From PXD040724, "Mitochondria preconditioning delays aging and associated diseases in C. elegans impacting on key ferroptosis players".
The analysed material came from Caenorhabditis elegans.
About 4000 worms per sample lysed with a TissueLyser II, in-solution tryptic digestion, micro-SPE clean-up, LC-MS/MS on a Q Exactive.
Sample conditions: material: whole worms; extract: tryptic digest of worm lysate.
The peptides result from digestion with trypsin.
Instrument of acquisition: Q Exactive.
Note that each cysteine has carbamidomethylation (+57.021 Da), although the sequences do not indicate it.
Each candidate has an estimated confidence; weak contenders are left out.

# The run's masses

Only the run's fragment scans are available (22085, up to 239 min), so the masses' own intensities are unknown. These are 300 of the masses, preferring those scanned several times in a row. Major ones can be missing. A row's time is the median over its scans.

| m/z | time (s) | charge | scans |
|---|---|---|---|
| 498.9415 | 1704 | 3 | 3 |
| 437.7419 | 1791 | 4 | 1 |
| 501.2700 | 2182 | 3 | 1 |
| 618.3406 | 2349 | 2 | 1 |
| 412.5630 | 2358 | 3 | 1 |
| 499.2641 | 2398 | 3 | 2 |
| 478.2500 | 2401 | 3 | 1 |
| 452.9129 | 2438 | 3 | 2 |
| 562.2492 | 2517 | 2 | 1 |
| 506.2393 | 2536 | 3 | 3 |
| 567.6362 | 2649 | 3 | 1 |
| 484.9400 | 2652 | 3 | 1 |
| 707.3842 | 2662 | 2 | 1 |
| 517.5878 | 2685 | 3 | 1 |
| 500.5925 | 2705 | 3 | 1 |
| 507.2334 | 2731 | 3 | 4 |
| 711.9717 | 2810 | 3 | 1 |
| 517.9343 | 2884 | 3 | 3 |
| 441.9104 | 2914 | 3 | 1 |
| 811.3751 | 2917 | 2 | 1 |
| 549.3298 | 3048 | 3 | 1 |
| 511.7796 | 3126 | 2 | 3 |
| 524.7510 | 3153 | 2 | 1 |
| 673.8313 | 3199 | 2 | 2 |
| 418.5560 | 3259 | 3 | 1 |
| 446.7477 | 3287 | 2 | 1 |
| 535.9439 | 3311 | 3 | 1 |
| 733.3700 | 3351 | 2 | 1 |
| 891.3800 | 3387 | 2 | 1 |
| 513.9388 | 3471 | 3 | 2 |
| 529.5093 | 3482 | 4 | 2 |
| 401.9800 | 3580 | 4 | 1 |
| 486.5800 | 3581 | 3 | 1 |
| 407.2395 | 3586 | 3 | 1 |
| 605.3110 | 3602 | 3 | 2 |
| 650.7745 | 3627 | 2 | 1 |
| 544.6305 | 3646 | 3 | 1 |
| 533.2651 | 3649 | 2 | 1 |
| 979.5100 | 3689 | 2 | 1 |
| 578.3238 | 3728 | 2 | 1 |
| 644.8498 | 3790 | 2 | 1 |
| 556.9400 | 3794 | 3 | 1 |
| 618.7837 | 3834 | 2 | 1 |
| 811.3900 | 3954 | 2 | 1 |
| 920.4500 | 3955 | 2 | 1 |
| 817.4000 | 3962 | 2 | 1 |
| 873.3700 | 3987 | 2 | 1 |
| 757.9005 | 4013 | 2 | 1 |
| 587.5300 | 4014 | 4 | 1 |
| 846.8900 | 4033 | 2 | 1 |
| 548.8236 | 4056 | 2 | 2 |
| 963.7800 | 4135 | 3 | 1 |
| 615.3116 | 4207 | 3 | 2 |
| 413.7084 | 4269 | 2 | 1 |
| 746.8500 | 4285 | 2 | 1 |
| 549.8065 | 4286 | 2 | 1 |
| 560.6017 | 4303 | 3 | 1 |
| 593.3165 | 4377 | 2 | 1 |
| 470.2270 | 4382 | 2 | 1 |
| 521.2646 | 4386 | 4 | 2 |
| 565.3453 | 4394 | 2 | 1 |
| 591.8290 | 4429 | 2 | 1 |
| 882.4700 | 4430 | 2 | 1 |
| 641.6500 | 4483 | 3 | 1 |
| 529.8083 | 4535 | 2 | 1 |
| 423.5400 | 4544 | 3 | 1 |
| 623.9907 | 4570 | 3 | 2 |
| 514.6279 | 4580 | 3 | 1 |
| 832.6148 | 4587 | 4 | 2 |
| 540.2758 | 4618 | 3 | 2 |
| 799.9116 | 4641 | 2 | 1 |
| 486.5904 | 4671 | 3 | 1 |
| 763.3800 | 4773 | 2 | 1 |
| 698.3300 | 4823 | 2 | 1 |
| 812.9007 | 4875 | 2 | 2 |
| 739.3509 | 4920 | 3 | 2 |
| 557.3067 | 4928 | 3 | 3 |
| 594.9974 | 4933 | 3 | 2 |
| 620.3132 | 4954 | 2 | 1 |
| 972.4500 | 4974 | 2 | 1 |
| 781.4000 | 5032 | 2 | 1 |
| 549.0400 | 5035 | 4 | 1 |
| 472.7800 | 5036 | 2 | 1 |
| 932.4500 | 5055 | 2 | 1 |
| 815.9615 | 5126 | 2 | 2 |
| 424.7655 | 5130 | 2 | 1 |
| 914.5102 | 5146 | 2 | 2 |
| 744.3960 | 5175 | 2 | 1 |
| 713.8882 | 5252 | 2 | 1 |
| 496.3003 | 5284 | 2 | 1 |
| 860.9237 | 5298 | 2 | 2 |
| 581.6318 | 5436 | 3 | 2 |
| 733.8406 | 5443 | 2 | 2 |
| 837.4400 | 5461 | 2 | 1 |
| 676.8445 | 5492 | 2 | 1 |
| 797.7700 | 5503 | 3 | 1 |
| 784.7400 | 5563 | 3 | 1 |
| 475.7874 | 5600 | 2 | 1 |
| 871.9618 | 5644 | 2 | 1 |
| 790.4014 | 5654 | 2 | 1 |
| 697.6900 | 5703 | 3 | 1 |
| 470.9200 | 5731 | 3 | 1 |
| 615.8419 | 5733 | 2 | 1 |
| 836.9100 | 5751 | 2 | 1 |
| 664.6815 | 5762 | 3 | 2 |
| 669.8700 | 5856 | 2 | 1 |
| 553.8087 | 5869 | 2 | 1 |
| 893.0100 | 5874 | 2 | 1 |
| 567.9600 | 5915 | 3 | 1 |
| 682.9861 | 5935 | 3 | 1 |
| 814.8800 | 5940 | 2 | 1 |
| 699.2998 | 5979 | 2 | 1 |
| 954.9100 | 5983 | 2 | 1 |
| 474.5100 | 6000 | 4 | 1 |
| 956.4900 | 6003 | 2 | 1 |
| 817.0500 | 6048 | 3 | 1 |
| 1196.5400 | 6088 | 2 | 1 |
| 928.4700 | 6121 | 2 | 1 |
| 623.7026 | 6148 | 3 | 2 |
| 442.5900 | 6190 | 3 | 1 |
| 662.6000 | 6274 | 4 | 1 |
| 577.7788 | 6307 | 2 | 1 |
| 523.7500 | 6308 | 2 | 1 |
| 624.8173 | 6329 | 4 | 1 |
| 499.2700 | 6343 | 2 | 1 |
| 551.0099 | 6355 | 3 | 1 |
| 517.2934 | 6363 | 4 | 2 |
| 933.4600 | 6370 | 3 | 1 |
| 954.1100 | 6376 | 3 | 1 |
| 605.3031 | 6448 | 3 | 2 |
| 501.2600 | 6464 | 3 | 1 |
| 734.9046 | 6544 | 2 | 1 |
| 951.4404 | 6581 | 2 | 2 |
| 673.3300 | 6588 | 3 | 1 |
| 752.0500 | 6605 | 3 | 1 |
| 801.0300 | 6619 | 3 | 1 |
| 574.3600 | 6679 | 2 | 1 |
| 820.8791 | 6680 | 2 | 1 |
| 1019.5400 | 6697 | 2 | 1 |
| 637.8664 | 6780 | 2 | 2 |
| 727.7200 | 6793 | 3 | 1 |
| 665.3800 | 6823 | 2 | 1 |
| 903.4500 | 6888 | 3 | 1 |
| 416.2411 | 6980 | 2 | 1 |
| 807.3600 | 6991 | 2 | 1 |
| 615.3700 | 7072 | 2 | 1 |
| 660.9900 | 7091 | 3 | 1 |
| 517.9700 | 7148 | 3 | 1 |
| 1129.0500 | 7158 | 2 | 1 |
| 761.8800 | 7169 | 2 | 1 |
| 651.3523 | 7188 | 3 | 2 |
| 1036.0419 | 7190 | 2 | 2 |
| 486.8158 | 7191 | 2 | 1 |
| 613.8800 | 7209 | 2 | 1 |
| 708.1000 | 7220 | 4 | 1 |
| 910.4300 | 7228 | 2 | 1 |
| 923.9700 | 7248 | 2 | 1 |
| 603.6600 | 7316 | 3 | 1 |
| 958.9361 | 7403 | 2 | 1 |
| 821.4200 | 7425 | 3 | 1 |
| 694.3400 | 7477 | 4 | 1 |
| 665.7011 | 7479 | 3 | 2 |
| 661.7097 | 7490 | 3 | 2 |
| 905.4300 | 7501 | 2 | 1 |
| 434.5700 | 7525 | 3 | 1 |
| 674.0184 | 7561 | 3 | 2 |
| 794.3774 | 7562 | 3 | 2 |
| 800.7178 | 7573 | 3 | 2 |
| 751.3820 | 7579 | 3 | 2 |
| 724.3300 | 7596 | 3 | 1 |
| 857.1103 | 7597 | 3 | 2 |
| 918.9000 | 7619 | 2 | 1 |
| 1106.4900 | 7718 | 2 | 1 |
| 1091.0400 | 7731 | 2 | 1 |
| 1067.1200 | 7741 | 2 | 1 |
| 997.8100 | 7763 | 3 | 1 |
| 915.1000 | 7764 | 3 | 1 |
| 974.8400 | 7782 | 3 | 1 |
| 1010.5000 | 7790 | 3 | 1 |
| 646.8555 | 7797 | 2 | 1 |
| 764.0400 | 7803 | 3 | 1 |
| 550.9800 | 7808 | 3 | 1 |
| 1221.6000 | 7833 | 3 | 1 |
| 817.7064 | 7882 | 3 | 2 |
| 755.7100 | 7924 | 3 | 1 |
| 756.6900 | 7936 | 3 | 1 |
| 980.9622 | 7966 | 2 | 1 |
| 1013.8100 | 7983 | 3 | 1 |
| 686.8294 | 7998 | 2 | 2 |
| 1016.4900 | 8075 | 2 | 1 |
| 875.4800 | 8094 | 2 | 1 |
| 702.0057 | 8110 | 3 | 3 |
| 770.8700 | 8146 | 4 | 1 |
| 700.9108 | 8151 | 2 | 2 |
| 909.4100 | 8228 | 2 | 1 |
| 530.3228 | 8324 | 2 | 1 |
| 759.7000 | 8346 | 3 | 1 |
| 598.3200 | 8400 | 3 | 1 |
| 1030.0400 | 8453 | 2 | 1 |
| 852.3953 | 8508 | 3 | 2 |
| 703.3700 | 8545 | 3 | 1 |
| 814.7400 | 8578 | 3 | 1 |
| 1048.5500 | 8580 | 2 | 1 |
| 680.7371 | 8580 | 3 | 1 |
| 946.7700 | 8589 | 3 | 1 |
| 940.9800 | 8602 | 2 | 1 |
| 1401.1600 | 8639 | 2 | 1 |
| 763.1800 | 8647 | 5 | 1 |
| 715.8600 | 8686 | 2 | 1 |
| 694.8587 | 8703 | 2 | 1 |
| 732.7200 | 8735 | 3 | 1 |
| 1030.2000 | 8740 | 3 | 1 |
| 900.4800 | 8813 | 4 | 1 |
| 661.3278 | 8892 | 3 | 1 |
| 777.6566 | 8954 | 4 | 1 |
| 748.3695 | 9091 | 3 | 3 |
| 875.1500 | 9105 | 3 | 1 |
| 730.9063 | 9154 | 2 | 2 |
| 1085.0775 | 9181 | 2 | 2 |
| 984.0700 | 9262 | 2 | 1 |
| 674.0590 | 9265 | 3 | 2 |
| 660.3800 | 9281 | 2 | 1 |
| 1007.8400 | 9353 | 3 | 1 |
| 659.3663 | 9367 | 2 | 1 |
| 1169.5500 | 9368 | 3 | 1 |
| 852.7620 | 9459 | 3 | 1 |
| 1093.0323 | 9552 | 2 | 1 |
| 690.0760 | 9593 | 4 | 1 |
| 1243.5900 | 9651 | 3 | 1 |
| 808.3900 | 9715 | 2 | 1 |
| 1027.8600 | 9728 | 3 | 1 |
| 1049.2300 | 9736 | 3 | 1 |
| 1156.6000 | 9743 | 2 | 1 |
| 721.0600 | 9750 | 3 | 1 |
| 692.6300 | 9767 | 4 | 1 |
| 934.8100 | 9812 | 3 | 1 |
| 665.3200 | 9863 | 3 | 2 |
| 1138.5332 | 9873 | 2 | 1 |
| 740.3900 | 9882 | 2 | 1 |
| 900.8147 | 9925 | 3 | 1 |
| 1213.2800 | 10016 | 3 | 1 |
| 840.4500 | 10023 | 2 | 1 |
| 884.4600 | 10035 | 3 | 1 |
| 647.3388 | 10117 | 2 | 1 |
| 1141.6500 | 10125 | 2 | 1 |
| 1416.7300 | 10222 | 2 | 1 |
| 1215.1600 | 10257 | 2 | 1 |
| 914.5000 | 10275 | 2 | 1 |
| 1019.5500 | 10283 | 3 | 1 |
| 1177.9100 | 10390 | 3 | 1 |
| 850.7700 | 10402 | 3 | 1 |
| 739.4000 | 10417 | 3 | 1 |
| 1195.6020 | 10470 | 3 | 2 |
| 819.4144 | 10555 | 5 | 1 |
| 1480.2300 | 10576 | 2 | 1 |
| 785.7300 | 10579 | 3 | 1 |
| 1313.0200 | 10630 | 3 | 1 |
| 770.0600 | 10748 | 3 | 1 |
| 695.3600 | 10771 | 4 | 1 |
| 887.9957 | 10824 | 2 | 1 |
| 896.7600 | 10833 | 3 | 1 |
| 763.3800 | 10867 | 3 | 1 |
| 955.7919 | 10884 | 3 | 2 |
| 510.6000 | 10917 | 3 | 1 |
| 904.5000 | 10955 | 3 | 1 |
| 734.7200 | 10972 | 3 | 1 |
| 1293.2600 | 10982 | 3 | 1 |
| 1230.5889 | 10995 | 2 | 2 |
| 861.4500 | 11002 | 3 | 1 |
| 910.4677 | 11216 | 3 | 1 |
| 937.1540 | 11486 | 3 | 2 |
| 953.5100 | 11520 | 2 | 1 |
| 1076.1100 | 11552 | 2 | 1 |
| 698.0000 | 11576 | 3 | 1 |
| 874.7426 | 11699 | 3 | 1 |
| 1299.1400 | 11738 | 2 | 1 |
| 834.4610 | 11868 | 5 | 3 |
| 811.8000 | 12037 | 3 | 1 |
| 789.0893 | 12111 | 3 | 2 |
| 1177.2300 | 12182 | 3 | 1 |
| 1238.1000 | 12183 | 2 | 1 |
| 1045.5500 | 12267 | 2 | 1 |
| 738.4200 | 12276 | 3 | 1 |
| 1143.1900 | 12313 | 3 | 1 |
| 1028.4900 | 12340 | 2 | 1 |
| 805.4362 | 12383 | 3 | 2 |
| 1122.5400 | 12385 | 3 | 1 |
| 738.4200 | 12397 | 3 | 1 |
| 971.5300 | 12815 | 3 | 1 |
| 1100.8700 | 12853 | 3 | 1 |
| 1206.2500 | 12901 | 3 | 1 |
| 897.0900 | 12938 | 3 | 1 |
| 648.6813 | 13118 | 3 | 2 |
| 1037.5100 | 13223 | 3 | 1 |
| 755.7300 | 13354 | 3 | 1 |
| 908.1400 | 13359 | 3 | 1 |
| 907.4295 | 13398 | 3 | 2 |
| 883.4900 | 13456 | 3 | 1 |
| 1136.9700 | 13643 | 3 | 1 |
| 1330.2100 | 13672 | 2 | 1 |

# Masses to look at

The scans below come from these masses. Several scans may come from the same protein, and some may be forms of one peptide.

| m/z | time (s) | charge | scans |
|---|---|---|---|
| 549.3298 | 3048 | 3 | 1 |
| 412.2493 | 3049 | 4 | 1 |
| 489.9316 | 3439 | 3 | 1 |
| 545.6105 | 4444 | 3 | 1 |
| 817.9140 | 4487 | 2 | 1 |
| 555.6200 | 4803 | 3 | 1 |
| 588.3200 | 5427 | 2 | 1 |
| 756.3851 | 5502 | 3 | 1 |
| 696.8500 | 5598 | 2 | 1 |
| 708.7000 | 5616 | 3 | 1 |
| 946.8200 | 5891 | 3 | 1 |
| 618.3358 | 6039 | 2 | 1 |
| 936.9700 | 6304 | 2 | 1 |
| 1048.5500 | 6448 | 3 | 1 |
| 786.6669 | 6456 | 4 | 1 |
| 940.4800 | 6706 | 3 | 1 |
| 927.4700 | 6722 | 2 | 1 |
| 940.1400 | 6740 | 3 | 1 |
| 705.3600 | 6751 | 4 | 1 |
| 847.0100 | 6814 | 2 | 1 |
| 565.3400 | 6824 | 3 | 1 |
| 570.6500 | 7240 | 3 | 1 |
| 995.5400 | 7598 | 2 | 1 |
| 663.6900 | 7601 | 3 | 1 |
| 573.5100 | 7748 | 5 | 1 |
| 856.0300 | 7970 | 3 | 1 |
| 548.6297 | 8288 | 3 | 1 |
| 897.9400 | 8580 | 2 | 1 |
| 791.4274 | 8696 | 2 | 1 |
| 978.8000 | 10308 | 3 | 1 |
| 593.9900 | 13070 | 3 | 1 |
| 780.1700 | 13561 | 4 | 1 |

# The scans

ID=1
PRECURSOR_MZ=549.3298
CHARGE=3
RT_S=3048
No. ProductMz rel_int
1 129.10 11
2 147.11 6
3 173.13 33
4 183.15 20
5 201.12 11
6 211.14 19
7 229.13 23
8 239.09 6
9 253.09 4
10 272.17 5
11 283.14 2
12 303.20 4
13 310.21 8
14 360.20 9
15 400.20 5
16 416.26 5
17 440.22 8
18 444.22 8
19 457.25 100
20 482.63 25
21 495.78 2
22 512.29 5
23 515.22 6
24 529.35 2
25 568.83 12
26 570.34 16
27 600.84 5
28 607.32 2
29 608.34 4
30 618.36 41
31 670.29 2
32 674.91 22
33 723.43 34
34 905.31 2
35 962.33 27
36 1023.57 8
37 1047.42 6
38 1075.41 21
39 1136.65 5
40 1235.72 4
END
Plausible peptides: {"TVPLVLSTARPAHGVK": 0.99}
Protein: Protein F37C4.5 (F37C4.5, O44400)
Identified fragments: 129.10 (y1-H2O), 147.11 (y1), 173.13 (a2), 201.12 (b2), 303.20 (y3), 310.21 (int(VPL)), 482.63 (y14^3), 512.29 (y10^2), 568.83 (y11^2), 618.36 (y12^2), 674.91 (y13^2), 723.43 (y14^2), 1023.57 (y10), 1136.65 (y11), 1235.72 (y12)
Looks chimeric with: VYHDCDDGIIPGQR/3 at m/z 548.92, with 360.20 (y3), 400.20 (b3), 457.25 (y4), 570.34 (y5), 905.31 (b7), 962.33 (b8), 1075.41 (b9)

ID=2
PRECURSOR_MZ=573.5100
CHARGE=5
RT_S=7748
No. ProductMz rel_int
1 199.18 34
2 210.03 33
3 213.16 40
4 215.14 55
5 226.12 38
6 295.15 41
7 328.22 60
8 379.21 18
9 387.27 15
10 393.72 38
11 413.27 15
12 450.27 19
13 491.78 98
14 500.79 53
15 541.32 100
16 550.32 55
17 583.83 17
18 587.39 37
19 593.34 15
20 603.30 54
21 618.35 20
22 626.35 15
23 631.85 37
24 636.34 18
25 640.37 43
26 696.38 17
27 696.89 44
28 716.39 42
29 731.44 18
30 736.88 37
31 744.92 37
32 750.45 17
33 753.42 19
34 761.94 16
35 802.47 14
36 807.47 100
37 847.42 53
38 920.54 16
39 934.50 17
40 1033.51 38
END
Plausible peptides: {"NRPIAPHLTVYQPQLTWMLSGFHR picked at isotope +1": 0.80, "NRPIAPHLTVYQ[Deamidated]PQLTWMLSGFHR": 0.10}
Deamidation and a 13C precursor both add about 1 Da.
Protein: Succinate dehydrogenase cytochrome b560 subunit, mitochondrial (mev-1, P41956)
Identified fragments (top candidate): 215.14 (int(LT)), 226.12 (int(QP)), 295.15 (y2-NH3), 393.72 (b7^2), 450.27 (b8^2), 491.78 (b9-H2O^2), 500.79 (b9^2), 541.32 (b10-H2O^2), 550.32 (b10^2), 603.30 (y5), 631.85 (b11^2), 716.39 (y6), 736.88 (y12^2), 847.42 (y7), 1033.51 (y8)

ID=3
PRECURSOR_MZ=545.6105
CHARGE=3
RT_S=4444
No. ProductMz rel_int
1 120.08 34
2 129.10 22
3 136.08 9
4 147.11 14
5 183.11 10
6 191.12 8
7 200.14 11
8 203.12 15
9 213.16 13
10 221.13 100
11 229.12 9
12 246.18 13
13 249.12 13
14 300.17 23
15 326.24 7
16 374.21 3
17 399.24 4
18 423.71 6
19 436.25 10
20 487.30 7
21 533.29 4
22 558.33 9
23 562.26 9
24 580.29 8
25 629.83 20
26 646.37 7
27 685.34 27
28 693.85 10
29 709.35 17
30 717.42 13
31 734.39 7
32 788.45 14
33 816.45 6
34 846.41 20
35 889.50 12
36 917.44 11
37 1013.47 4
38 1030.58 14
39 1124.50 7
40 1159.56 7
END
Plausible peptides: {"TFQVELAHGYNEVK": 0.99}
Protein: Protein F37C4.5 (F37C4.5, O44400)
Identified fragments: 120.08 (immonium F), 129.10 (y1-H2O), 136.08 (immonium Y), 147.11 (y1), 221.13 (a2), 229.12 (int(VE)), 246.18 (y2), 249.12 (b2), 423.71 (y7^2), 580.29 (y10^2), 629.83 (y11^2), 685.34 (y12-NH3^2), 693.85 (y12^2), 709.35 (y6), 846.41 (y7), 917.44 (y8), 1159.56 (y10)

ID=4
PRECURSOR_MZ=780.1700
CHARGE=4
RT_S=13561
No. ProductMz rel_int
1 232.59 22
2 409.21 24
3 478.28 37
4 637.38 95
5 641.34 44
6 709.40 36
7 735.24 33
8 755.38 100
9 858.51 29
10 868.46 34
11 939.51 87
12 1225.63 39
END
Plausible peptides: {"AIASAAEIAGLN[Deamidated]LLQLLNDGSAAALNYGVFR": 0.20, "AIASAAEIAGLNLLQLLNDGSAAALNYGVFR picked at isotope +1": 0.20, "AIASAAEIAGLNLLQLLN[Deamidated]DGSAAALNYGVFR": 0.10, "AIASAAEIAGLNLLQ[Deamidated]LLNDGSAAALNYGVFR": 0.05}
Deamidation and a 13C precursor both add about 1 Da.
Protein: Hypoxia up-regulated protein 1 (CELE_T14G8.3, Q22515), if the peptide is right
Identified fragments (top candidate): 478.28 (y4), 641.34 (y5), 709.40 (b8-H2O), 755.38 (y6), 868.46 (y7), 939.51 (y8), 1225.63 (y12)

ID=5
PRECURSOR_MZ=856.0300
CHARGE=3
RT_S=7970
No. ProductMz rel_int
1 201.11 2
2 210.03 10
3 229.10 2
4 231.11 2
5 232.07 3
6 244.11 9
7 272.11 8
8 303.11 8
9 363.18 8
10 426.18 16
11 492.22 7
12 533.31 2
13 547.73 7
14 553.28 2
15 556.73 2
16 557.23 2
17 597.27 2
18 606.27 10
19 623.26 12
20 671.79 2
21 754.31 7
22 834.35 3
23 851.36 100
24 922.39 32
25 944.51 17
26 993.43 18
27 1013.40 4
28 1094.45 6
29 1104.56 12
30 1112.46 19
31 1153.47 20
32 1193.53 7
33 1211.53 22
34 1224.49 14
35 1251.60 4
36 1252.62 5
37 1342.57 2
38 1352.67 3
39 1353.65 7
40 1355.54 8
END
Plausible peptides: {"GGYGGGYAQDSVVMACAAPMMEMGR": 0.99}
Protein: Protein F37C4.5 (F37C4.5, O44400)
Identified fragments: 201.11 (int(PM-CO)), 229.10 (int(PM)), 231.11 (int(VM)), 232.07 (int(AC)), 303.11 (int(ACA)), 363.18 (y3), 426.18 (y7^2), 492.22 (y4), 623.26 (y5), 754.31 (y6), 851.36 (y7), 922.39 (y8), 993.43 (y9), 1013.40 (b11), 1094.45 (b12-H2O), 1112.46 (b12), 1153.47 (y10), 1193.53 (b13-H2O), 1211.53 (b13), 1224.49 (y11), 1342.57 (b14), 1355.54 (y12)

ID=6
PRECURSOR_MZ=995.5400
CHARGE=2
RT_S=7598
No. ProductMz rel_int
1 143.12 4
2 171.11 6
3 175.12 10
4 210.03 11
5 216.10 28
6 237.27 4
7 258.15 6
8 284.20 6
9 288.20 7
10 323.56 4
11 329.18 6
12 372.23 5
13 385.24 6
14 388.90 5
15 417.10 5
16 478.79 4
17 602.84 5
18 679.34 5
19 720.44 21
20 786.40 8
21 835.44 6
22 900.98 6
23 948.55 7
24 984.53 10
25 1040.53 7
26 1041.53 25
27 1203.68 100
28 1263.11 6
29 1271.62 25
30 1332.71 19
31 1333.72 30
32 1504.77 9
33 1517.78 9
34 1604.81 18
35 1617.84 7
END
Plausible peptides: {"AVLTSGQEPSALDGVYIIR picked at isotope +1": 0.99}
Protein: Copper homeostasis protein cutC homolog (cutc-1, P34630)
Identified fragments: 143.12 (a2), 171.11 (b2), 175.12 (y1), 284.20 (b3), 288.20 (y2), 385.24 (b4), 720.44 (y6), 786.40 (b8), 900.98 (y17-H2O^2), 948.55 (y8), 1041.53 (b11), 1203.68 (y11), 1332.71 (y12), 1333.72 (y12 iso1), 1517.78 (y14), 1604.81 (y15)

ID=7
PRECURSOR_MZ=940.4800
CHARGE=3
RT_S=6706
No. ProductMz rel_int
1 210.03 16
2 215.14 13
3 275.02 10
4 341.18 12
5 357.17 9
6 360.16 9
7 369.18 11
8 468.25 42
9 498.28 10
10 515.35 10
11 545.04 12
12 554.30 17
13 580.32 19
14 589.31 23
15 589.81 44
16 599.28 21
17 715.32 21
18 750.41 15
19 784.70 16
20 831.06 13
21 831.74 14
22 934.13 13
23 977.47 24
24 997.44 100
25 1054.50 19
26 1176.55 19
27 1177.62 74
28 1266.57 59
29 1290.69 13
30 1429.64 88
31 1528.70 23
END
Plausible peptides: {"LTLHDVAIDQALVYSSDSNCAELKR picked at isotope +1": 0.90}
Protein: Protein F37C4.5 (F37C4.5, O44400)
Identified fragments: 215.14 (b2), 589.31 (b11^2), 589.81 (b11^2 iso1), 715.32 (y12^2), 750.41 (b7), 934.13 (precursor-H2O^3), 1177.62 (b11), 1266.57 (y11), 1429.64 (y12), 1528.70 (y13)

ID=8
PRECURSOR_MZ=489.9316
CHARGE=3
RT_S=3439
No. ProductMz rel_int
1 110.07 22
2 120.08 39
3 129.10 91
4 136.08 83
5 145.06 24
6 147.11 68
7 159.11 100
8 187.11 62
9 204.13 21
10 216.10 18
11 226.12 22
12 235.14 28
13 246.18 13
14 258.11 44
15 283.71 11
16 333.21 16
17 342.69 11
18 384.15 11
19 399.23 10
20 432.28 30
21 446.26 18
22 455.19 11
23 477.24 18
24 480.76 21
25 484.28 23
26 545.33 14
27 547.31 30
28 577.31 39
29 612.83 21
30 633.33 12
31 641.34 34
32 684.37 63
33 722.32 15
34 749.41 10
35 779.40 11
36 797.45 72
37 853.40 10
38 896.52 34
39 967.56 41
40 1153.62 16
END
Plausible peptides: {"VSGAGEAVIHDVSVK": 0.99}
Protein: Protein F37C4.5 (F37C4.5, O44400)
Identified fragments: 110.07 (immonium H), 129.10 (y1-H2O), 145.06 (int(SG)), 147.11 (y1), 159.11 (a2), 187.11 (b2), 216.10 (int(SGA)), 226.12 (b3-H2O), 246.18 (y2), 258.11 (int(AGE)), 333.21 (y3), 342.69 (y6^2), 399.23 (y7^2), 432.28 (y4), 484.28 (y9^2), 547.31 (y5), 577.31 (y11^2), 612.83 (y12^2), 641.34 (y13^2), 684.37 (y6), 797.45 (y7), 896.52 (y8), 967.56 (y9), 1153.62 (y11)

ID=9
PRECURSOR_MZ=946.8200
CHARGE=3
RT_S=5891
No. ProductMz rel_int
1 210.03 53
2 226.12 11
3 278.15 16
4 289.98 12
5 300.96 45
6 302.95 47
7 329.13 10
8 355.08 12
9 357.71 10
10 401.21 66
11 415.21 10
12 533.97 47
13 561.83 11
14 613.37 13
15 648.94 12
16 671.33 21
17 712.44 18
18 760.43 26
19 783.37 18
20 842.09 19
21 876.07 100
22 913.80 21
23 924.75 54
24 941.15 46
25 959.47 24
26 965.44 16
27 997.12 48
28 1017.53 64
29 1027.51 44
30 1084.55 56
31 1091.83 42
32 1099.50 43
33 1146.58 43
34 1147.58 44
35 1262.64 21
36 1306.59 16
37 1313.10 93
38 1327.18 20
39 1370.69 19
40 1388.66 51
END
Plausible peptides: {"VSGAGEAVIHDVSVKNQEGAEFVIPER picked at isotope +1": 0.75, "VSGAGEAVIHDVSVKN[Deamidated]QEGAEFVIPER": 0.10}
Deamidation and a 13C precursor both add about 1 Da.
Protein: Protein F37C4.5 (F37C4.5, O44400)
Identified fragments (top candidate): 226.12 (b3-H2O), 401.21 (y3), 613.37 (y5), 671.33 (b8), 760.43 (y6), 1017.53 (y9), 1027.51 (y18^2), 1146.58 (y10), 1147.58 (y10 iso1), 1388.66 (y12)

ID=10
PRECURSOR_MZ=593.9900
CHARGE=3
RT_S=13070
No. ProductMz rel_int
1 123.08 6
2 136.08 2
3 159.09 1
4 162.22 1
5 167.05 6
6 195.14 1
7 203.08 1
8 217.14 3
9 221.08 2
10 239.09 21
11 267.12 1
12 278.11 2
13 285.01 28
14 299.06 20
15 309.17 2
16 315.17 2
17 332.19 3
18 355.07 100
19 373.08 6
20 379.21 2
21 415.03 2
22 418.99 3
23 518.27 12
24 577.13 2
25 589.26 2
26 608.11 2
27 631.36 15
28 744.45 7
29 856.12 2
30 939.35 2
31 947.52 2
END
Plausible peptides: {"YNVETLLAMILWNAK picked at isotope +1": 0.90}
Protein: Hypoxia up-regulated protein 1 (CELE_T14G8.3, Q22515)
Identified fragments: 136.08 (immonium Y), 159.09 (immonium W), 278.11 (b2), 315.17 (y3-NH3), 332.19 (y3), 518.27 (y4), 589.26 (b5-H2O), 631.36 (y5), 744.45 (y6)

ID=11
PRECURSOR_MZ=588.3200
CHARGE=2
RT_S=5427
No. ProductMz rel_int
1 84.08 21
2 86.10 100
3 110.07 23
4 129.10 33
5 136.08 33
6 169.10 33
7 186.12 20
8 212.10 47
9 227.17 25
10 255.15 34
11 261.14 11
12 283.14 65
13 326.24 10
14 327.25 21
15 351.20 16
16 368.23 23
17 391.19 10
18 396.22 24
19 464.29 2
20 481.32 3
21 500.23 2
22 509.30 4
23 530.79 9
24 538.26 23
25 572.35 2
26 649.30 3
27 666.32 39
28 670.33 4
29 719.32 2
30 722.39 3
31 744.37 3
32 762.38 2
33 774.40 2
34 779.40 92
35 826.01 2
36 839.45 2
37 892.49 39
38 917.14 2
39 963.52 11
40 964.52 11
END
Plausible peptides: {"GGPAILQFSER picked at isotope +1": 0.90}
Identified fragments: 86.10 (immonium L/I), 169.10 (int(PA)), 212.10 (b3), 227.17 (int(IL)), 255.15 (a4), 283.14 (b4), 368.23 (a5), 391.19 (y3), 396.22 (b5), 481.32 (a6), 509.30 (b6), 530.79 (y9^2), 538.26 (y4), 649.30 (y5-NH3), 666.32 (y5), 762.38 (y6-NH3), 779.40 (y6), 892.49 (y7), 963.52 (y8), 964.52 (y8 iso1)

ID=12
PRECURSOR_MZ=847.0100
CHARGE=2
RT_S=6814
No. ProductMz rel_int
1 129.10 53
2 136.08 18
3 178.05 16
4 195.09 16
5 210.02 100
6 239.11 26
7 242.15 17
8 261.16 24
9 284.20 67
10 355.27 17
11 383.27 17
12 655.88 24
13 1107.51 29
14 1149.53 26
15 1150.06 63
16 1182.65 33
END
Plausible peptides: {"IGLVKPGVPMDIVLNK": 0.90}
Protein: Hypoxia up-regulated protein 1 (CELE_T14G8.3, Q22515)
Identified fragments: 129.10 (y1-H2O), 261.16 (y2), 284.20 (b3), 355.27 (a4), 383.27 (b4), 655.88 (y12^2), 1182.65 (y11)

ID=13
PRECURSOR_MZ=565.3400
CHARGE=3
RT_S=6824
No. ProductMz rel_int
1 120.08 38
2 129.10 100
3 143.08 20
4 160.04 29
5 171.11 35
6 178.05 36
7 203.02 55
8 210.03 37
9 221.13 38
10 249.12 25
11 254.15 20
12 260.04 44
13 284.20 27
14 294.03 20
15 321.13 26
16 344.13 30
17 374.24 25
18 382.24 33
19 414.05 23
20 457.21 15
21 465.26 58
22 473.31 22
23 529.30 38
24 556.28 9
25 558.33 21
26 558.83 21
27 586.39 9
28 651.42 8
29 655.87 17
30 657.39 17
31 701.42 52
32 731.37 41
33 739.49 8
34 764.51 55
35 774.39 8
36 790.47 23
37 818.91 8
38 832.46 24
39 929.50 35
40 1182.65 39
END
Plausible peptides: {"IGLVKPGVPMDIVLNK picked at isotope +1": 0.99}
Protein: Hypoxia up-regulated protein 1 (CELE_T14G8.3, Q22515)
Identified fragments: 129.10 (y1-H2O), 171.11 (b2), 254.15 (int(PGV)), 284.20 (b3), 344.13 (int(PMD)), 374.24 (y3), 382.24 (int(VKPG)), 457.21 (int(PMDI)), 465.26 (y8^2), 473.31 (y4), 556.28 (int(PMDIV)), 586.39 (y5), 655.87 (y12^2), 701.42 (y6), 764.51 (b8), 790.47 (y15^2), 832.46 (y7), 929.50 (y8), 1182.65 (y11)

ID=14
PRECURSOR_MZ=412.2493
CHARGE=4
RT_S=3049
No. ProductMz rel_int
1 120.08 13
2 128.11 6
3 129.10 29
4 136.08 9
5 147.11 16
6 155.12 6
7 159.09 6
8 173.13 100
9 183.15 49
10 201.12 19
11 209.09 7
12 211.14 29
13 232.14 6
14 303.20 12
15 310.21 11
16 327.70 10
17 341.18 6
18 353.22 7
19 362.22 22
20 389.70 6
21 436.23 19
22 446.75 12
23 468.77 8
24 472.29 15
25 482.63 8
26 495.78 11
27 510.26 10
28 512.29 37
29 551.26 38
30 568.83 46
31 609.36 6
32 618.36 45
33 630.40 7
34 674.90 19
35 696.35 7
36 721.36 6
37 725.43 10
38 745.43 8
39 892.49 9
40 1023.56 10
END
The same neutral mass as scan 1, at another charge and at about the same time. Shared peaks include that scan's y1, y3, y10, y10^2, y11^2, y12^2, y13^2 and y14^3.
Plausible peptides: {"TVPLVLSTARPAHGVK": 0.99}
Protein: Protein F37C4.5 (F37C4.5, O44400)
Identified fragments: 129.10 (y1-H2O), 147.11 (y1), 173.13 (a2), 183.15 (int(PL-CO)), 201.12 (b2), 211.14 (int(PL)), 303.20 (y3), 310.21 (int(VPL)), 362.22 (y14^4), 468.77 (y9^2), 482.63 (y14^3), 512.29 (y10^2), 568.83 (y11^2), 609.36 (y12-H2O^2), 618.36 (y12^2), 674.90 (y13^2), 1023.56 (y10)

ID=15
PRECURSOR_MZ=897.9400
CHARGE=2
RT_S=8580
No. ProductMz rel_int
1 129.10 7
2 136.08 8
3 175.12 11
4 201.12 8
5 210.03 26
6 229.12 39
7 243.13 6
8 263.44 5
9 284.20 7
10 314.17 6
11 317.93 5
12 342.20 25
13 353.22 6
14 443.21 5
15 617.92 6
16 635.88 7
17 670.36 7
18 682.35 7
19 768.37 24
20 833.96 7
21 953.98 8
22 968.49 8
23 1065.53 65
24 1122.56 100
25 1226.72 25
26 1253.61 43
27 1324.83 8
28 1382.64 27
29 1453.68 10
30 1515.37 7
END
Plausible peptides: {"VELAEMGPSISFEVMR": 0.99}
Protein: Ribosome production factor 2 homolog (Y54E10A.10, Q9N3F0)
Identified fragments: 175.12 (y1), 201.12 (a2), 229.12 (b2), 243.13 (int(EL)), 314.17 (int(ELA)), 342.20 (b3), 443.21 (int(ELAE)), 768.37 (y6), 968.49 (y8), 1065.53 (y9), 1122.56 (y10), 1253.61 (y11), 1382.64 (y12), 1453.68 (y13)

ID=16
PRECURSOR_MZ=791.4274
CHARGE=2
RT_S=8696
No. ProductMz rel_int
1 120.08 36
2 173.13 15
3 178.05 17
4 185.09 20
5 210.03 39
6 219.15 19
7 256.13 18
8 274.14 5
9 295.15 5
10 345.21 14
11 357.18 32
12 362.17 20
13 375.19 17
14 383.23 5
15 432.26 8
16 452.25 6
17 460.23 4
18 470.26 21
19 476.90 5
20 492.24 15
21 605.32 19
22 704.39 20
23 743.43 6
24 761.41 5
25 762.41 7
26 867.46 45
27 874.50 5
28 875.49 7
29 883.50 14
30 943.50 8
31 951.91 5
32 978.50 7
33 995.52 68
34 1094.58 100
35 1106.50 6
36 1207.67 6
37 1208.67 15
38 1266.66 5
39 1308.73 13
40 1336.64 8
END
Plausible peptides: {"TTATIVQYVLESTR": 0.99}
Protein: Hypoxia up-regulated protein 1 (CELE_T14G8.3, Q22515)
Identified fragments: 185.09 (b2-H2O), 256.13 (b3-H2O), 274.14 (b3), 357.18 (b4-H2O), 375.19 (b4), 470.26 (b5-H2O), 492.24 (y4), 605.32 (y5), 704.39 (y6), 867.46 (y7), 978.50 (y8-NH3), 995.52 (y8), 1094.58 (y9), 1207.67 (y10), 1308.73 (y11)

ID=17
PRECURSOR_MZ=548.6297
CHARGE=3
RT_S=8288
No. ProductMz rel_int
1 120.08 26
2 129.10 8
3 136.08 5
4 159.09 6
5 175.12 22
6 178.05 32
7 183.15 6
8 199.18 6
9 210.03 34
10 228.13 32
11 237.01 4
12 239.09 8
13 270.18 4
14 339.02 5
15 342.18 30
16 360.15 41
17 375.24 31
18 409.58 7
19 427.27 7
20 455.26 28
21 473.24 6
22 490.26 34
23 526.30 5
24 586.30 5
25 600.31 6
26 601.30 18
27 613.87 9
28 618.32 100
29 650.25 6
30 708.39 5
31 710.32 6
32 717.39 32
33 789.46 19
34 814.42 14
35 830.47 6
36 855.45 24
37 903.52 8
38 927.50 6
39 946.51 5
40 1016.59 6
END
Plausible peptides: {"VQNLPFDLVQDSIR": 0.99}
Protein: Protein F37C4.5 (F37C4.5, O44400)
Identified fragments: 120.08 (immonium F), 175.12 (y1), 228.13 (b2), 342.18 (b3), 360.15 (int(PFD)), 375.24 (y3), 427.27 (a4), 455.26 (b4), 473.24 (y4-NH3), 490.26 (y4), 600.31 (y5-H2O), 601.30 (y5-NH3), 618.32 (y5), 717.39 (y6), 814.42 (b7), 830.47 (y7), 927.50 (b8)

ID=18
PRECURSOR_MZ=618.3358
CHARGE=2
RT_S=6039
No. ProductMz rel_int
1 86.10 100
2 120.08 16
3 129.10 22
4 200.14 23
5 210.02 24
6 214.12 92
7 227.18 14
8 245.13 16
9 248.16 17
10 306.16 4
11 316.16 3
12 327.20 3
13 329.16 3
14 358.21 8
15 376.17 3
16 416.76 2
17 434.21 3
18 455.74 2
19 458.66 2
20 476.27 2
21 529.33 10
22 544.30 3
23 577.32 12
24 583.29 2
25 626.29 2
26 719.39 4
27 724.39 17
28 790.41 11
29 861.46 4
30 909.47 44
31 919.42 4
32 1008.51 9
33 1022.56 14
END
Plausible peptides: {"VNIGQFTLDTK": 0.99}
Protein: Protein F37C4.5 (F37C4.5, O44400)
Identified fragments: 86.10 (immonium L/I), 120.08 (immonium F), 129.10 (y1-H2O), 214.12 (b2), 248.16 (y2), 327.20 (b3), 476.27 (y4), 577.32 (y5), 724.39 (y6), 909.47 (y8), 1022.56 (y9)

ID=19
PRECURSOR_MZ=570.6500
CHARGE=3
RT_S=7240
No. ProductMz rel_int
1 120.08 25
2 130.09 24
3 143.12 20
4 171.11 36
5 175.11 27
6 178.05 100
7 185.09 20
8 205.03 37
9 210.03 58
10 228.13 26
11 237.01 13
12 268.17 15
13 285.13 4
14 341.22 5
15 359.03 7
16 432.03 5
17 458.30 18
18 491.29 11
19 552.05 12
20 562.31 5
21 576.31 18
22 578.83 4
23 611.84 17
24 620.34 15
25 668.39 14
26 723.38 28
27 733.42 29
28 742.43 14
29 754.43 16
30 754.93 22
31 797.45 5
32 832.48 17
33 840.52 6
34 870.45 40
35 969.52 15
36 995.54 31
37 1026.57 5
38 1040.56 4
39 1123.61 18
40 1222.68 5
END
Against scan 16, the neutral mass is about 128.09 Da heavier. Moved by the same mass: scan 16's y4 to 620.34 (y5 here), y5 to 733.42 (y6 here), y6 to 832.48 (y7 here), y7 to 995.54 (y8 here), y8 to 1123.61 (y9 here).
Plausible peptides: {"TTATIVQYVLESTRK": 0.99}
Protein: Hypoxia up-regulated protein 1 (CELE_T14G8.3, Q22515)
Identified fragments: 130.09 (y1-NH3), 175.11 (a2), 185.09 (b2-H2O), 341.22 (int(IVQ)), 491.29 (y4), 562.31 (y9^2), 611.84 (y10^2), 620.34 (y5), 668.39 (y11^2), 733.42 (y6), 754.43 (y13^2), 754.93 (y13^2 iso1), 832.48 (y7), 995.54 (y8), 1123.61 (y9), 1222.68 (y10)

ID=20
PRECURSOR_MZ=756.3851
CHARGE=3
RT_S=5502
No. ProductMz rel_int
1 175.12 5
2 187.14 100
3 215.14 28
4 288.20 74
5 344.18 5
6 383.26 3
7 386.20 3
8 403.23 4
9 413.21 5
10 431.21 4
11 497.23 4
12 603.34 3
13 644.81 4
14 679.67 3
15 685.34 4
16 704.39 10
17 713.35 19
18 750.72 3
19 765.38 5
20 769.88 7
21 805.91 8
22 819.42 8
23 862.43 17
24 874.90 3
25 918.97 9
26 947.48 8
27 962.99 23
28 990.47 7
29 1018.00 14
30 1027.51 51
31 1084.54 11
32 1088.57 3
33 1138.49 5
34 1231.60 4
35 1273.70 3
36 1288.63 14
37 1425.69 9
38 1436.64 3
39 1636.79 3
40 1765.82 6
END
Plausible peptides: {"TIESLNALHGFHQDTTVDLR": 0.99}
Protein: Protein F37C4.5 (F37C4.5, O44400)
Identified fragments: 175.12 (y1), 187.14 (a2), 215.14 (b2), 288.20 (y2), 344.18 (b3), 386.20 (y3-NH3), 403.23 (y3), 413.21 (b4-H2O), 431.21 (b4), 603.34 (y5), 644.81 (y11^2), 704.39 (y6), 713.35 (y12^2), 769.88 (y13^2), 819.42 (y7), 862.43 (y15^2), 918.97 (y16^2), 947.48 (y8), 990.47 (b18^2), 1018.00 (y18-H2O^2), 1084.54 (y9), 1231.60 (y10), 1288.63 (y11), 1425.69 (y12)

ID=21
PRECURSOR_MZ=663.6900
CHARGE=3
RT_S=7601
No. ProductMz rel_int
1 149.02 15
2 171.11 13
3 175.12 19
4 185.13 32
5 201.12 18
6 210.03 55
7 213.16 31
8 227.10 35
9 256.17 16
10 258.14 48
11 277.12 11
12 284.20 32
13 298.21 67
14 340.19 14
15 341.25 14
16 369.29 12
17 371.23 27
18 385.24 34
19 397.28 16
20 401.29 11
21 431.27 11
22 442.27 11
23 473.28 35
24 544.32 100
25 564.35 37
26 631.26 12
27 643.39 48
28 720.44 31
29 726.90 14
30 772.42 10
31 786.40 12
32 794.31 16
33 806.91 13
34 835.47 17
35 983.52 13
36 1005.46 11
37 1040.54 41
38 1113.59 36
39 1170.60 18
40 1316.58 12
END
Plausible peptides: {"AVLTSGQEPSALDGVYIIR": 0.99}
Protein: Copper homeostasis protein cutC homolog (cutc-1, P34630)
Identified fragments: 171.11 (b2), 175.12 (y1), 284.20 (b3), 385.24 (b4), 401.29 (y3), 564.35 (y4), 720.44 (y6), 786.40 (b8), 835.47 (y7)
Looks chimeric with: SAVLIAVYEGPNEVAAQVR/3 at m/z 662.69, with 258.14 (b3), 371.23 (b4), 473.28 (y4), 544.32 (y5), 643.39 (y6), 1040.54 (y10)

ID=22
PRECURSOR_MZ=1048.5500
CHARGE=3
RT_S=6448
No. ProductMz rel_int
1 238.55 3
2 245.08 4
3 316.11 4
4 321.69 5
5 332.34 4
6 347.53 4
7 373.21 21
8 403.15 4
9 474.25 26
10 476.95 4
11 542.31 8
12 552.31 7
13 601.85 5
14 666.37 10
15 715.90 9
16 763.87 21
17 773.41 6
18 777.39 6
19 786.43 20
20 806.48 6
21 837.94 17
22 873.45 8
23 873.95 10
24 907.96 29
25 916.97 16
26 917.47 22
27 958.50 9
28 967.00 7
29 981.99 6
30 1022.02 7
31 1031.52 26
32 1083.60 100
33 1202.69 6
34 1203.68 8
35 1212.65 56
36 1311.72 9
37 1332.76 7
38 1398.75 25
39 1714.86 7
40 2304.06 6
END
Plausible peptides: {"IKVHLNTPEAVEVDEASVEPTVGAAITPEK": 0.90}
Protein: Protein F37C4.5 (F37C4.5, O44400)
Identified fragments: 245.08 (int(DE)), 316.11 (int(DEA)), 373.21 (y3), 403.15 (int(DEAS)), 474.25 (y4), 542.31 (y11^2), 552.31 (b10^2), 601.85 (b11^2), 666.37 (b12^2), 715.90 (b13^2), 773.41 (b14^2), 786.43 (y8), 806.48 (b7), 837.94 (b15^2), 873.45 (b16^2), 873.95 (b16^2 iso1), 907.96 (b17-H2O^2), 916.97 (b17^2), 917.47 (b17^2 iso1), 1022.02 (b19-H2O^2), 1083.60 (y11), 1202.69 (b11), 1212.65 (y12), 1311.72 (y13), 1398.75 (y14)

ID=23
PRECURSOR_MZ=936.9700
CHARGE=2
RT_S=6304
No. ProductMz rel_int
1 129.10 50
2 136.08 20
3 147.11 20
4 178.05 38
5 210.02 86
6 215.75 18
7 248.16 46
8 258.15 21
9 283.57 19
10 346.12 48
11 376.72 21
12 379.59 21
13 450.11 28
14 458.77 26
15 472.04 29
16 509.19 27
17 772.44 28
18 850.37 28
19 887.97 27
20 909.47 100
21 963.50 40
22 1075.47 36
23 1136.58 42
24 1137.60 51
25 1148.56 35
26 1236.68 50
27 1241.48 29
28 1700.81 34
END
Plausible peptides: {"TDEYKVNIGQFTLDTK picked at isotope +1": 0.90}
Protein: Protein F37C4.5 (F37C4.5, O44400)
Identified fragments: 129.10 (y1-H2O), 136.08 (immonium Y), 147.11 (y1), 248.16 (y2), 346.12 (b3), 509.19 (b4), 909.47 (y8), 1148.56 (b10)

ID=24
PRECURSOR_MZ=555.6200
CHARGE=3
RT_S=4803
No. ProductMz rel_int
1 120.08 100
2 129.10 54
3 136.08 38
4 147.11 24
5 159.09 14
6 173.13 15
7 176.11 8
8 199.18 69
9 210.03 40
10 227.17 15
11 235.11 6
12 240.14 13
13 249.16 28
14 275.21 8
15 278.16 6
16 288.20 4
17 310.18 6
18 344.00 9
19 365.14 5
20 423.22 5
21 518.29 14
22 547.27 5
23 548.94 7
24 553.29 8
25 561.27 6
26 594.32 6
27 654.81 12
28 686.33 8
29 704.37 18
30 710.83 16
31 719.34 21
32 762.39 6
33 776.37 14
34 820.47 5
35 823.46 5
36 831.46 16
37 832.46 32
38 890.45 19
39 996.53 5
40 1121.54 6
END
Plausible peptides: {"LIESTTEWWNEKK picked at isotope +1": 0.99}
Protein: Hypoxia up-regulated protein 1 (CELE_T14G8.3, Q22515)
Identified fragments: 129.10 (y1-H2O), 147.11 (y1), 159.09 (immonium W), 199.18 (a2), 227.17 (b2), 275.21 (y2), 518.29 (y4), 654.81 (y10^2), 704.37 (y5), 710.83 (y11-NH3^2), 719.34 (y11^2), 890.45 (y6)

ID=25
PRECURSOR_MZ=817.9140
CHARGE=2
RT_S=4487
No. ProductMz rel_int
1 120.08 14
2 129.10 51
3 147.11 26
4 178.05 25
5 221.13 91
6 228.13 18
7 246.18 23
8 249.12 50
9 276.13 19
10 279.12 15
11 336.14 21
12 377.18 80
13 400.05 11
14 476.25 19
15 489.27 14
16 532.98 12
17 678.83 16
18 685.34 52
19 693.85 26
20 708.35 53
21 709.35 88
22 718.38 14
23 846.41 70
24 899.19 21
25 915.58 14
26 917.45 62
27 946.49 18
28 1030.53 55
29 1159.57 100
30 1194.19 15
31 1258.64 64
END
Same neutral mass as scan 3, at another charge. The peaks in common include that scan's b2, y1, y2, y6, y7, y8, y10 and y12^2.
Plausible peptides: {"TFQVELAHGYNEVK": 0.99}
Protein: Protein F37C4.5 (F37C4.5, O44400)
Identified fragments: 120.08 (immonium F), 129.10 (y1-H2O), 147.11 (y1), 221.13 (a2), 228.13 (int(QV)), 246.18 (y2), 249.12 (b2), 276.13 (int(FQ)), 377.18 (b3), 476.25 (b4), 489.27 (y4), 685.34 (y12-NH3^2), 693.85 (y12^2), 709.35 (y6), 718.38 (b6), 846.41 (y7), 917.45 (y8), 1030.53 (y9), 1159.57 (y10), 1258.64 (y11)

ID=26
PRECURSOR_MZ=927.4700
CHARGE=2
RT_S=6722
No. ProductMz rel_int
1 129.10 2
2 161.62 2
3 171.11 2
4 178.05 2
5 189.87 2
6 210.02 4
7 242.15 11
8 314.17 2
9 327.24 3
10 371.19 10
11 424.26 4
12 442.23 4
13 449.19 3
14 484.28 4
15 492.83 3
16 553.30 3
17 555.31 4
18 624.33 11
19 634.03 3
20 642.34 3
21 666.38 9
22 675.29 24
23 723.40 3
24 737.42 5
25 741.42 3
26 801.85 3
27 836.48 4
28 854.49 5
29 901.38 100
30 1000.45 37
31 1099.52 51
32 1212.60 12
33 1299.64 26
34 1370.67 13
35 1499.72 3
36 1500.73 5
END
Plausible peptides: {"LGALEASIVVPEPECNR": 0.99}
Protein: Protein F37C4.5 (F37C4.5, O44400)
Identified fragments: 171.11 (b2), 242.15 (b3), 314.17 (int(ALE)), 371.19 (int(GALE)), 449.19 (y3), 484.28 (b5), 555.31 (b6), 624.33 (b7-H2O), 642.34 (b7), 675.29 (y5), 737.42 (b8-H2O), 836.48 (b9-H2O), 854.49 (b9), 901.38 (y7), 1000.45 (y8), 1099.52 (y9), 1212.60 (y10), 1299.64 (y11), 1370.67 (y12), 1499.72 (y13), 1500.73 (y13 iso1)

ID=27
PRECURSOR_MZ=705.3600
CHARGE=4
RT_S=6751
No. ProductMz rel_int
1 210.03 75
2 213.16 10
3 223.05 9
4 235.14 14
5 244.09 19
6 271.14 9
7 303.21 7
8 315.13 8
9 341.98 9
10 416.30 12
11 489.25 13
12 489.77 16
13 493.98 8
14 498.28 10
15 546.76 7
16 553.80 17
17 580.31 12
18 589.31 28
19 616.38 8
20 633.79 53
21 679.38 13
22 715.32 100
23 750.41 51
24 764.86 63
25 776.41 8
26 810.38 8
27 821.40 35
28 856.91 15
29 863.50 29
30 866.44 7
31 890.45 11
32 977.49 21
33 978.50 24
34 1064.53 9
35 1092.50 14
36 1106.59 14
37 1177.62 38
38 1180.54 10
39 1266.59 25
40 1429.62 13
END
Plausible peptides: {"LTLHDVAIDQALVYSSDSNCAELKR": 0.99}
Protein: Protein F37C4.5 (F37C4.5, O44400)
Identified fragments: 213.16 (int(LV)), 244.09 (int(DQ)), 303.21 (y2), 315.13 (int(DQA)), 416.30 (y3), 489.25 (y8^2), 489.77 (b9^2), 546.76 (y9^2), 553.80 (b10^2), 580.31 (b5), 589.31 (b11^2), 616.38 (y5), 633.79 (y11^2), 679.38 (b6), 715.32 (y12^2), 750.41 (b7), 764.86 (y13^2), 776.41 (y6), 821.40 (y14^2), 856.91 (y15^2), 863.50 (b8), 890.45 (y7), 977.49 (y8), 1092.50 (y9), 1106.59 (b10), 1177.62 (b11), 1266.59 (y11), 1429.62 (y12)

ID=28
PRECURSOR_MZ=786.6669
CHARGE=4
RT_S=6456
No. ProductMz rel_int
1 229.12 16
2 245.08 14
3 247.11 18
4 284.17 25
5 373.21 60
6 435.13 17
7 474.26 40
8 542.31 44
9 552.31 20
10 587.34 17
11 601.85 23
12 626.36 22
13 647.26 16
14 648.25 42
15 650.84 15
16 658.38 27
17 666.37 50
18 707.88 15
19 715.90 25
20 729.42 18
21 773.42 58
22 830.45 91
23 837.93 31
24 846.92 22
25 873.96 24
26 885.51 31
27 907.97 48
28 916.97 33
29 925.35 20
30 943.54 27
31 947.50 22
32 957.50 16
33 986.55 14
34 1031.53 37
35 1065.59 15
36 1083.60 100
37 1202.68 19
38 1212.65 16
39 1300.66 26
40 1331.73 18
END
The same neutral mass as scan 22, in a different charge state and at about the same time. Shared peaks include that scan's b14^2, b15^2, b17^2, y3, y4, y11, y11^2 and y12.
Plausible peptides: {"IKVHLNTPEAVEVDEASVEPTVGAAITPEK": 0.99}
Protein: Protein F37C4.5 (F37C4.5, O44400)
Identified fragments: 229.12 (y4-NH3^2), 245.08 (int(DE)), 373.21 (y3), 474.26 (y4), 542.31 (y11^2), 552.31 (b10^2), 587.34 (y5), 601.85 (b11^2), 658.38 (y6), 666.37 (b12^2), 715.90 (b13^2), 729.42 (y7), 773.42 (b14^2), 837.93 (b15^2), 885.51 (y9), 907.97 (b17-H2O^2), 916.97 (b17^2), 957.50 (b18-H2O^2), 986.55 (y10), 1065.59 (y11-H2O), 1083.60 (y11), 1202.68 (b11), 1212.65 (y12), 1331.73 (b12)

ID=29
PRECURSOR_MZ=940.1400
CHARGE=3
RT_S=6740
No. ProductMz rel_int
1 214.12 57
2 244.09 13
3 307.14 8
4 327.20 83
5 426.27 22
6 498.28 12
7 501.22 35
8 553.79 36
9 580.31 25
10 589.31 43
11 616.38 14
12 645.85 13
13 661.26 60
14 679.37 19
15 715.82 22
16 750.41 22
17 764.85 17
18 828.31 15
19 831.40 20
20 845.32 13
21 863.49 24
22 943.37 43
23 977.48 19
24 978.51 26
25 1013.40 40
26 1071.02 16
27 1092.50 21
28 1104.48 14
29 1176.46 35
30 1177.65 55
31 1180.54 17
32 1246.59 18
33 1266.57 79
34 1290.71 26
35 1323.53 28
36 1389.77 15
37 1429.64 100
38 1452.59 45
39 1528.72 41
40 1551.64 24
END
Same neutral mass as scan 27, at another charge and at about the same time. The peaks in common include that scan's b10^2, b11^2, y5, y8, y9, y11, y12 and y13^2.
Plausible peptides: {"LTLHDVAIDQALVYSSDSNCAELKR": 0.99}
Protein: Protein F37C4.5 (F37C4.5, O44400)
Identified fragments: 244.09 (int(DQ)), 553.79 (b10^2), 580.31 (b5), 589.31 (b11^2), 616.38 (y5), 645.85 (b12^2), 679.37 (b6), 750.41 (b7), 764.85 (y13^2), 863.49 (b8), 977.48 (y8), 978.51 (b9), 1092.50 (y9), 1266.57 (y11), 1290.71 (b12), 1389.77 (b13), 1429.64 (y12), 1528.72 (y13)

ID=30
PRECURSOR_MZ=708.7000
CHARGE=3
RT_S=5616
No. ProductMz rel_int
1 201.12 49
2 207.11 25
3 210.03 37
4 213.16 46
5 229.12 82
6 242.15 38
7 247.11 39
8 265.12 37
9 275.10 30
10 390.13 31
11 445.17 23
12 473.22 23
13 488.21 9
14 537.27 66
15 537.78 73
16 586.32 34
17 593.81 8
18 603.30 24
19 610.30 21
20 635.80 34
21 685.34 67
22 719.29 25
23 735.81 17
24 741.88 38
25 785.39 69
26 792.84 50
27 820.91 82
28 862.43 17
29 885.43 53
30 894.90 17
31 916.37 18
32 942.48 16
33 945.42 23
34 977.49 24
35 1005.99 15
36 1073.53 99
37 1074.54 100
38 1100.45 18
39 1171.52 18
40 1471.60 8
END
Against scan 26, the neutral mass is about 270.15 Da heavier. Shared peaks include that scan's b3. Shifted by that mass: that scan's y5 to 945.42 (y8 here), y7 to 1171.52 (y10 here).
Plausible peptides: {"LGALEASIVVPEPECNRGGR": 0.99}
Protein: Protein F37C4.5 (F37C4.5, O44400)
Identified fragments: 242.15 (b3), 473.22 (y8^2), 635.80 (y11^2), 685.34 (y12^2), 741.88 (y13^2), 785.39 (y14^2), 820.91 (y15^2), 885.43 (y16^2), 945.42 (y8), 977.49 (y18^2), 1171.52 (y10)

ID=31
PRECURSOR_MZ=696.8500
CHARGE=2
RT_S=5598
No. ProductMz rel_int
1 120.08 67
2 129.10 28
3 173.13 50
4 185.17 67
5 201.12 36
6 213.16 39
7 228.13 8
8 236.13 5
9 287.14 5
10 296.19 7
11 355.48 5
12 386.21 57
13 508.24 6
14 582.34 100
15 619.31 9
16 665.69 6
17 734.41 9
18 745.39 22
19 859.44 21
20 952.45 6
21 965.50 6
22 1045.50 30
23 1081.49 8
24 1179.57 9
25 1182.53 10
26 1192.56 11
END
Plausible peptides: {"SLFGENYPVPNR": 0.99}
Protein: Hypoxia up-regulated protein 1 (CELE_T14G8.3, Q22515)
Identified fragments: 120.08 (immonium F), 173.13 (a2), 201.12 (b2), 386.21 (y3), 582.34 (y5), 745.39 (y6), 859.44 (y7), 1045.50 (y9), 1192.56 (y10)

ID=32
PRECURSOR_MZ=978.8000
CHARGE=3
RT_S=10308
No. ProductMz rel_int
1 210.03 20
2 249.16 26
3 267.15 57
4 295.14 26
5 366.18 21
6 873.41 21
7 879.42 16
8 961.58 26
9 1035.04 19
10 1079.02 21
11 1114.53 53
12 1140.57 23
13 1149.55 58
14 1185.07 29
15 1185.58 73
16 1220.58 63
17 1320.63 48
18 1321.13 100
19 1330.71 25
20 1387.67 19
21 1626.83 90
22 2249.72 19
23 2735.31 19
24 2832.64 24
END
Plausible peptides: {"FFAEAAAAMSSSHPQSSYNFLLSMIAR": 0.60}
Protein: Hypoxia up-regulated protein 1 (CELE_T14G8.3, Q22515), if the peptide is right
Identified fragments: 267.15 (a2), 295.14 (b2), 366.18 (b3), 1149.55 (y21^2), 1185.07 (y22^2), 1185.58 (y22^2 iso1), 1220.58 (y23^2), 1320.63 (y25^2), 1321.13 (y25^2 iso1), 1626.83 (y14)

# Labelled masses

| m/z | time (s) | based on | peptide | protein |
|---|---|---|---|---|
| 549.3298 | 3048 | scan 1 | TVPLVLSTARPAHGVK | F37C4.5 |
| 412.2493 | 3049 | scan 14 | TVPLVLSTARPAHGVK | F37C4.5 |
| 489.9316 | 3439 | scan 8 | VSGAGEAVIHDVSVK | F37C4.5 |
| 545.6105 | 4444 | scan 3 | TFQVELAHGYNEVK | F37C4.5 |
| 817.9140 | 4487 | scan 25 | TFQVELAHGYNEVK | F37C4.5 |
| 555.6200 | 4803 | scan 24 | LIESTTEWWNEKK picked at isotope +1 | Hypoxia up-regulated protein 1 (Q22515) |
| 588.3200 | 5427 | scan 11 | GGPAILQFSER picked at isotope +1 | - |
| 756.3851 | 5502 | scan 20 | TIESLNALHGFHQDTTVDLR | F37C4.5 |
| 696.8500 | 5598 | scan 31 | SLFGENYPVPNR | Hypoxia up-regulated protein 1 (Q22515) |
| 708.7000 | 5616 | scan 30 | LGALEASIVVPEPECNRGGR | F37C4.5 |
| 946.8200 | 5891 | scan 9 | VSGAGEAVIHDVSVKNQEGAEFVIPER picked at isotope +1 (uncertain) | F37C4.5 |
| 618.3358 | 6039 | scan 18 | VNIGQFTLDTK | F37C4.5 |
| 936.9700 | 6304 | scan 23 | TDEYKVNIGQFTLDTK picked at isotope +1 | F37C4.5 |
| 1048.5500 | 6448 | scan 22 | IKVHLNTPEAVEVDEASVEPTVGAAITPEK | F37C4.5 |
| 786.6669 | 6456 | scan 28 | IKVHLNTPEAVEVDEASVEPTVGAAITPEK | F37C4.5 |
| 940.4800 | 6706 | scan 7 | LTLHDVAIDQALVYSSDSNCAELKR picked at isotope +1 | F37C4.5 |
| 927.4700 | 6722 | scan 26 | LGALEASIVVPEPECNR | F37C4.5 |
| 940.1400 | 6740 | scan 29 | LTLHDVAIDQALVYSSDSNCAELKR | F37C4.5 |
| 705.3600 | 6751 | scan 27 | LTLHDVAIDQALVYSSDSNCAELKR | F37C4.5 |
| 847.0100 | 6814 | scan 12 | IGLVKPGVPMDIVLNK | Hypoxia up-regulated protein 1 (Q22515) |
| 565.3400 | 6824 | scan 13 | IGLVKPGVPMDIVLNK picked at isotope +1 | Hypoxia up-regulated protein 1 (Q22515) |
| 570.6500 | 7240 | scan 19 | TTATIVQYVLESTRK | Hypoxia up-regulated protein 1 (Q22515) |
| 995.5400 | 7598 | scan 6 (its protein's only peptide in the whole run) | AVLTSGQEPSALDGVYIIR picked at isotope +1 | cutc-1 (rests on one peptide) |
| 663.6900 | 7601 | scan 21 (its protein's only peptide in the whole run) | AVLTSGQEPSALDGVYIIR | cutc-1 (rests on one peptide) |
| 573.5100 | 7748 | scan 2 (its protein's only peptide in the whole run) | NRPIAPHLTVYQPQLTWMLSGFHR picked at isotope +1 (uncertain) | mev-1 (rests on one peptide) |
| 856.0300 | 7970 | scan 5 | GGYGGGYAQDSVVMACAAPMMEMGR | F37C4.5 |
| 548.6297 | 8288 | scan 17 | VQNLPFDLVQDSIR | F37C4.5 |
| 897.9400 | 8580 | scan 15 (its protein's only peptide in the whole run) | VELAEMGPSISFEVMR | Y54E10A.10 (rests on one peptide) |
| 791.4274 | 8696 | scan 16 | TTATIVQYVLESTR | Hypoxia up-regulated protein 1 (Q22515) |
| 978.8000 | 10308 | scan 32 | FFAEAAAAMSSSHPQSSYNFLLSMIAR (uncertain) | Hypoxia up-regulated protein 1 (Q22515), if the peptide is right |
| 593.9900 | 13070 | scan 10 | YNVETLLAMILWNAK picked at isotope +1 | Hypoxia up-regulated protein 1 (Q22515) |
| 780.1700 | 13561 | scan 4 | AIASAAEIAGLN[Deamidated]LLQLLNDGSAAALNYGVFR (only a guess) | Hypoxia up-regulated protein 1 (Q22515), if the peptide is right |

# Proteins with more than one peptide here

- Scans 1, 3, 5, 7, 8, 9, 14, 17, 18, 20, 22, 23, 25, 26, 27, 28, 29 and 30: 13 peptides of Protein F37C4.5 (F37C4.5, O44400). These scans cover residues 10-89, 143-162, 259-274, 279-323, 356-371 and 491-520 of its 556 residues.
- Scans 10, 12, 13, 16, 19, 24 and 31: 6 peptides of Hypoxia up-regulated protein 1 (CELE_T14G8.3, Q22515). These scans cover residues 40-55, 136-150, 230-244, 456-467 and 795-807 of its 921 residues. Scans 4 and 32 may belong here too.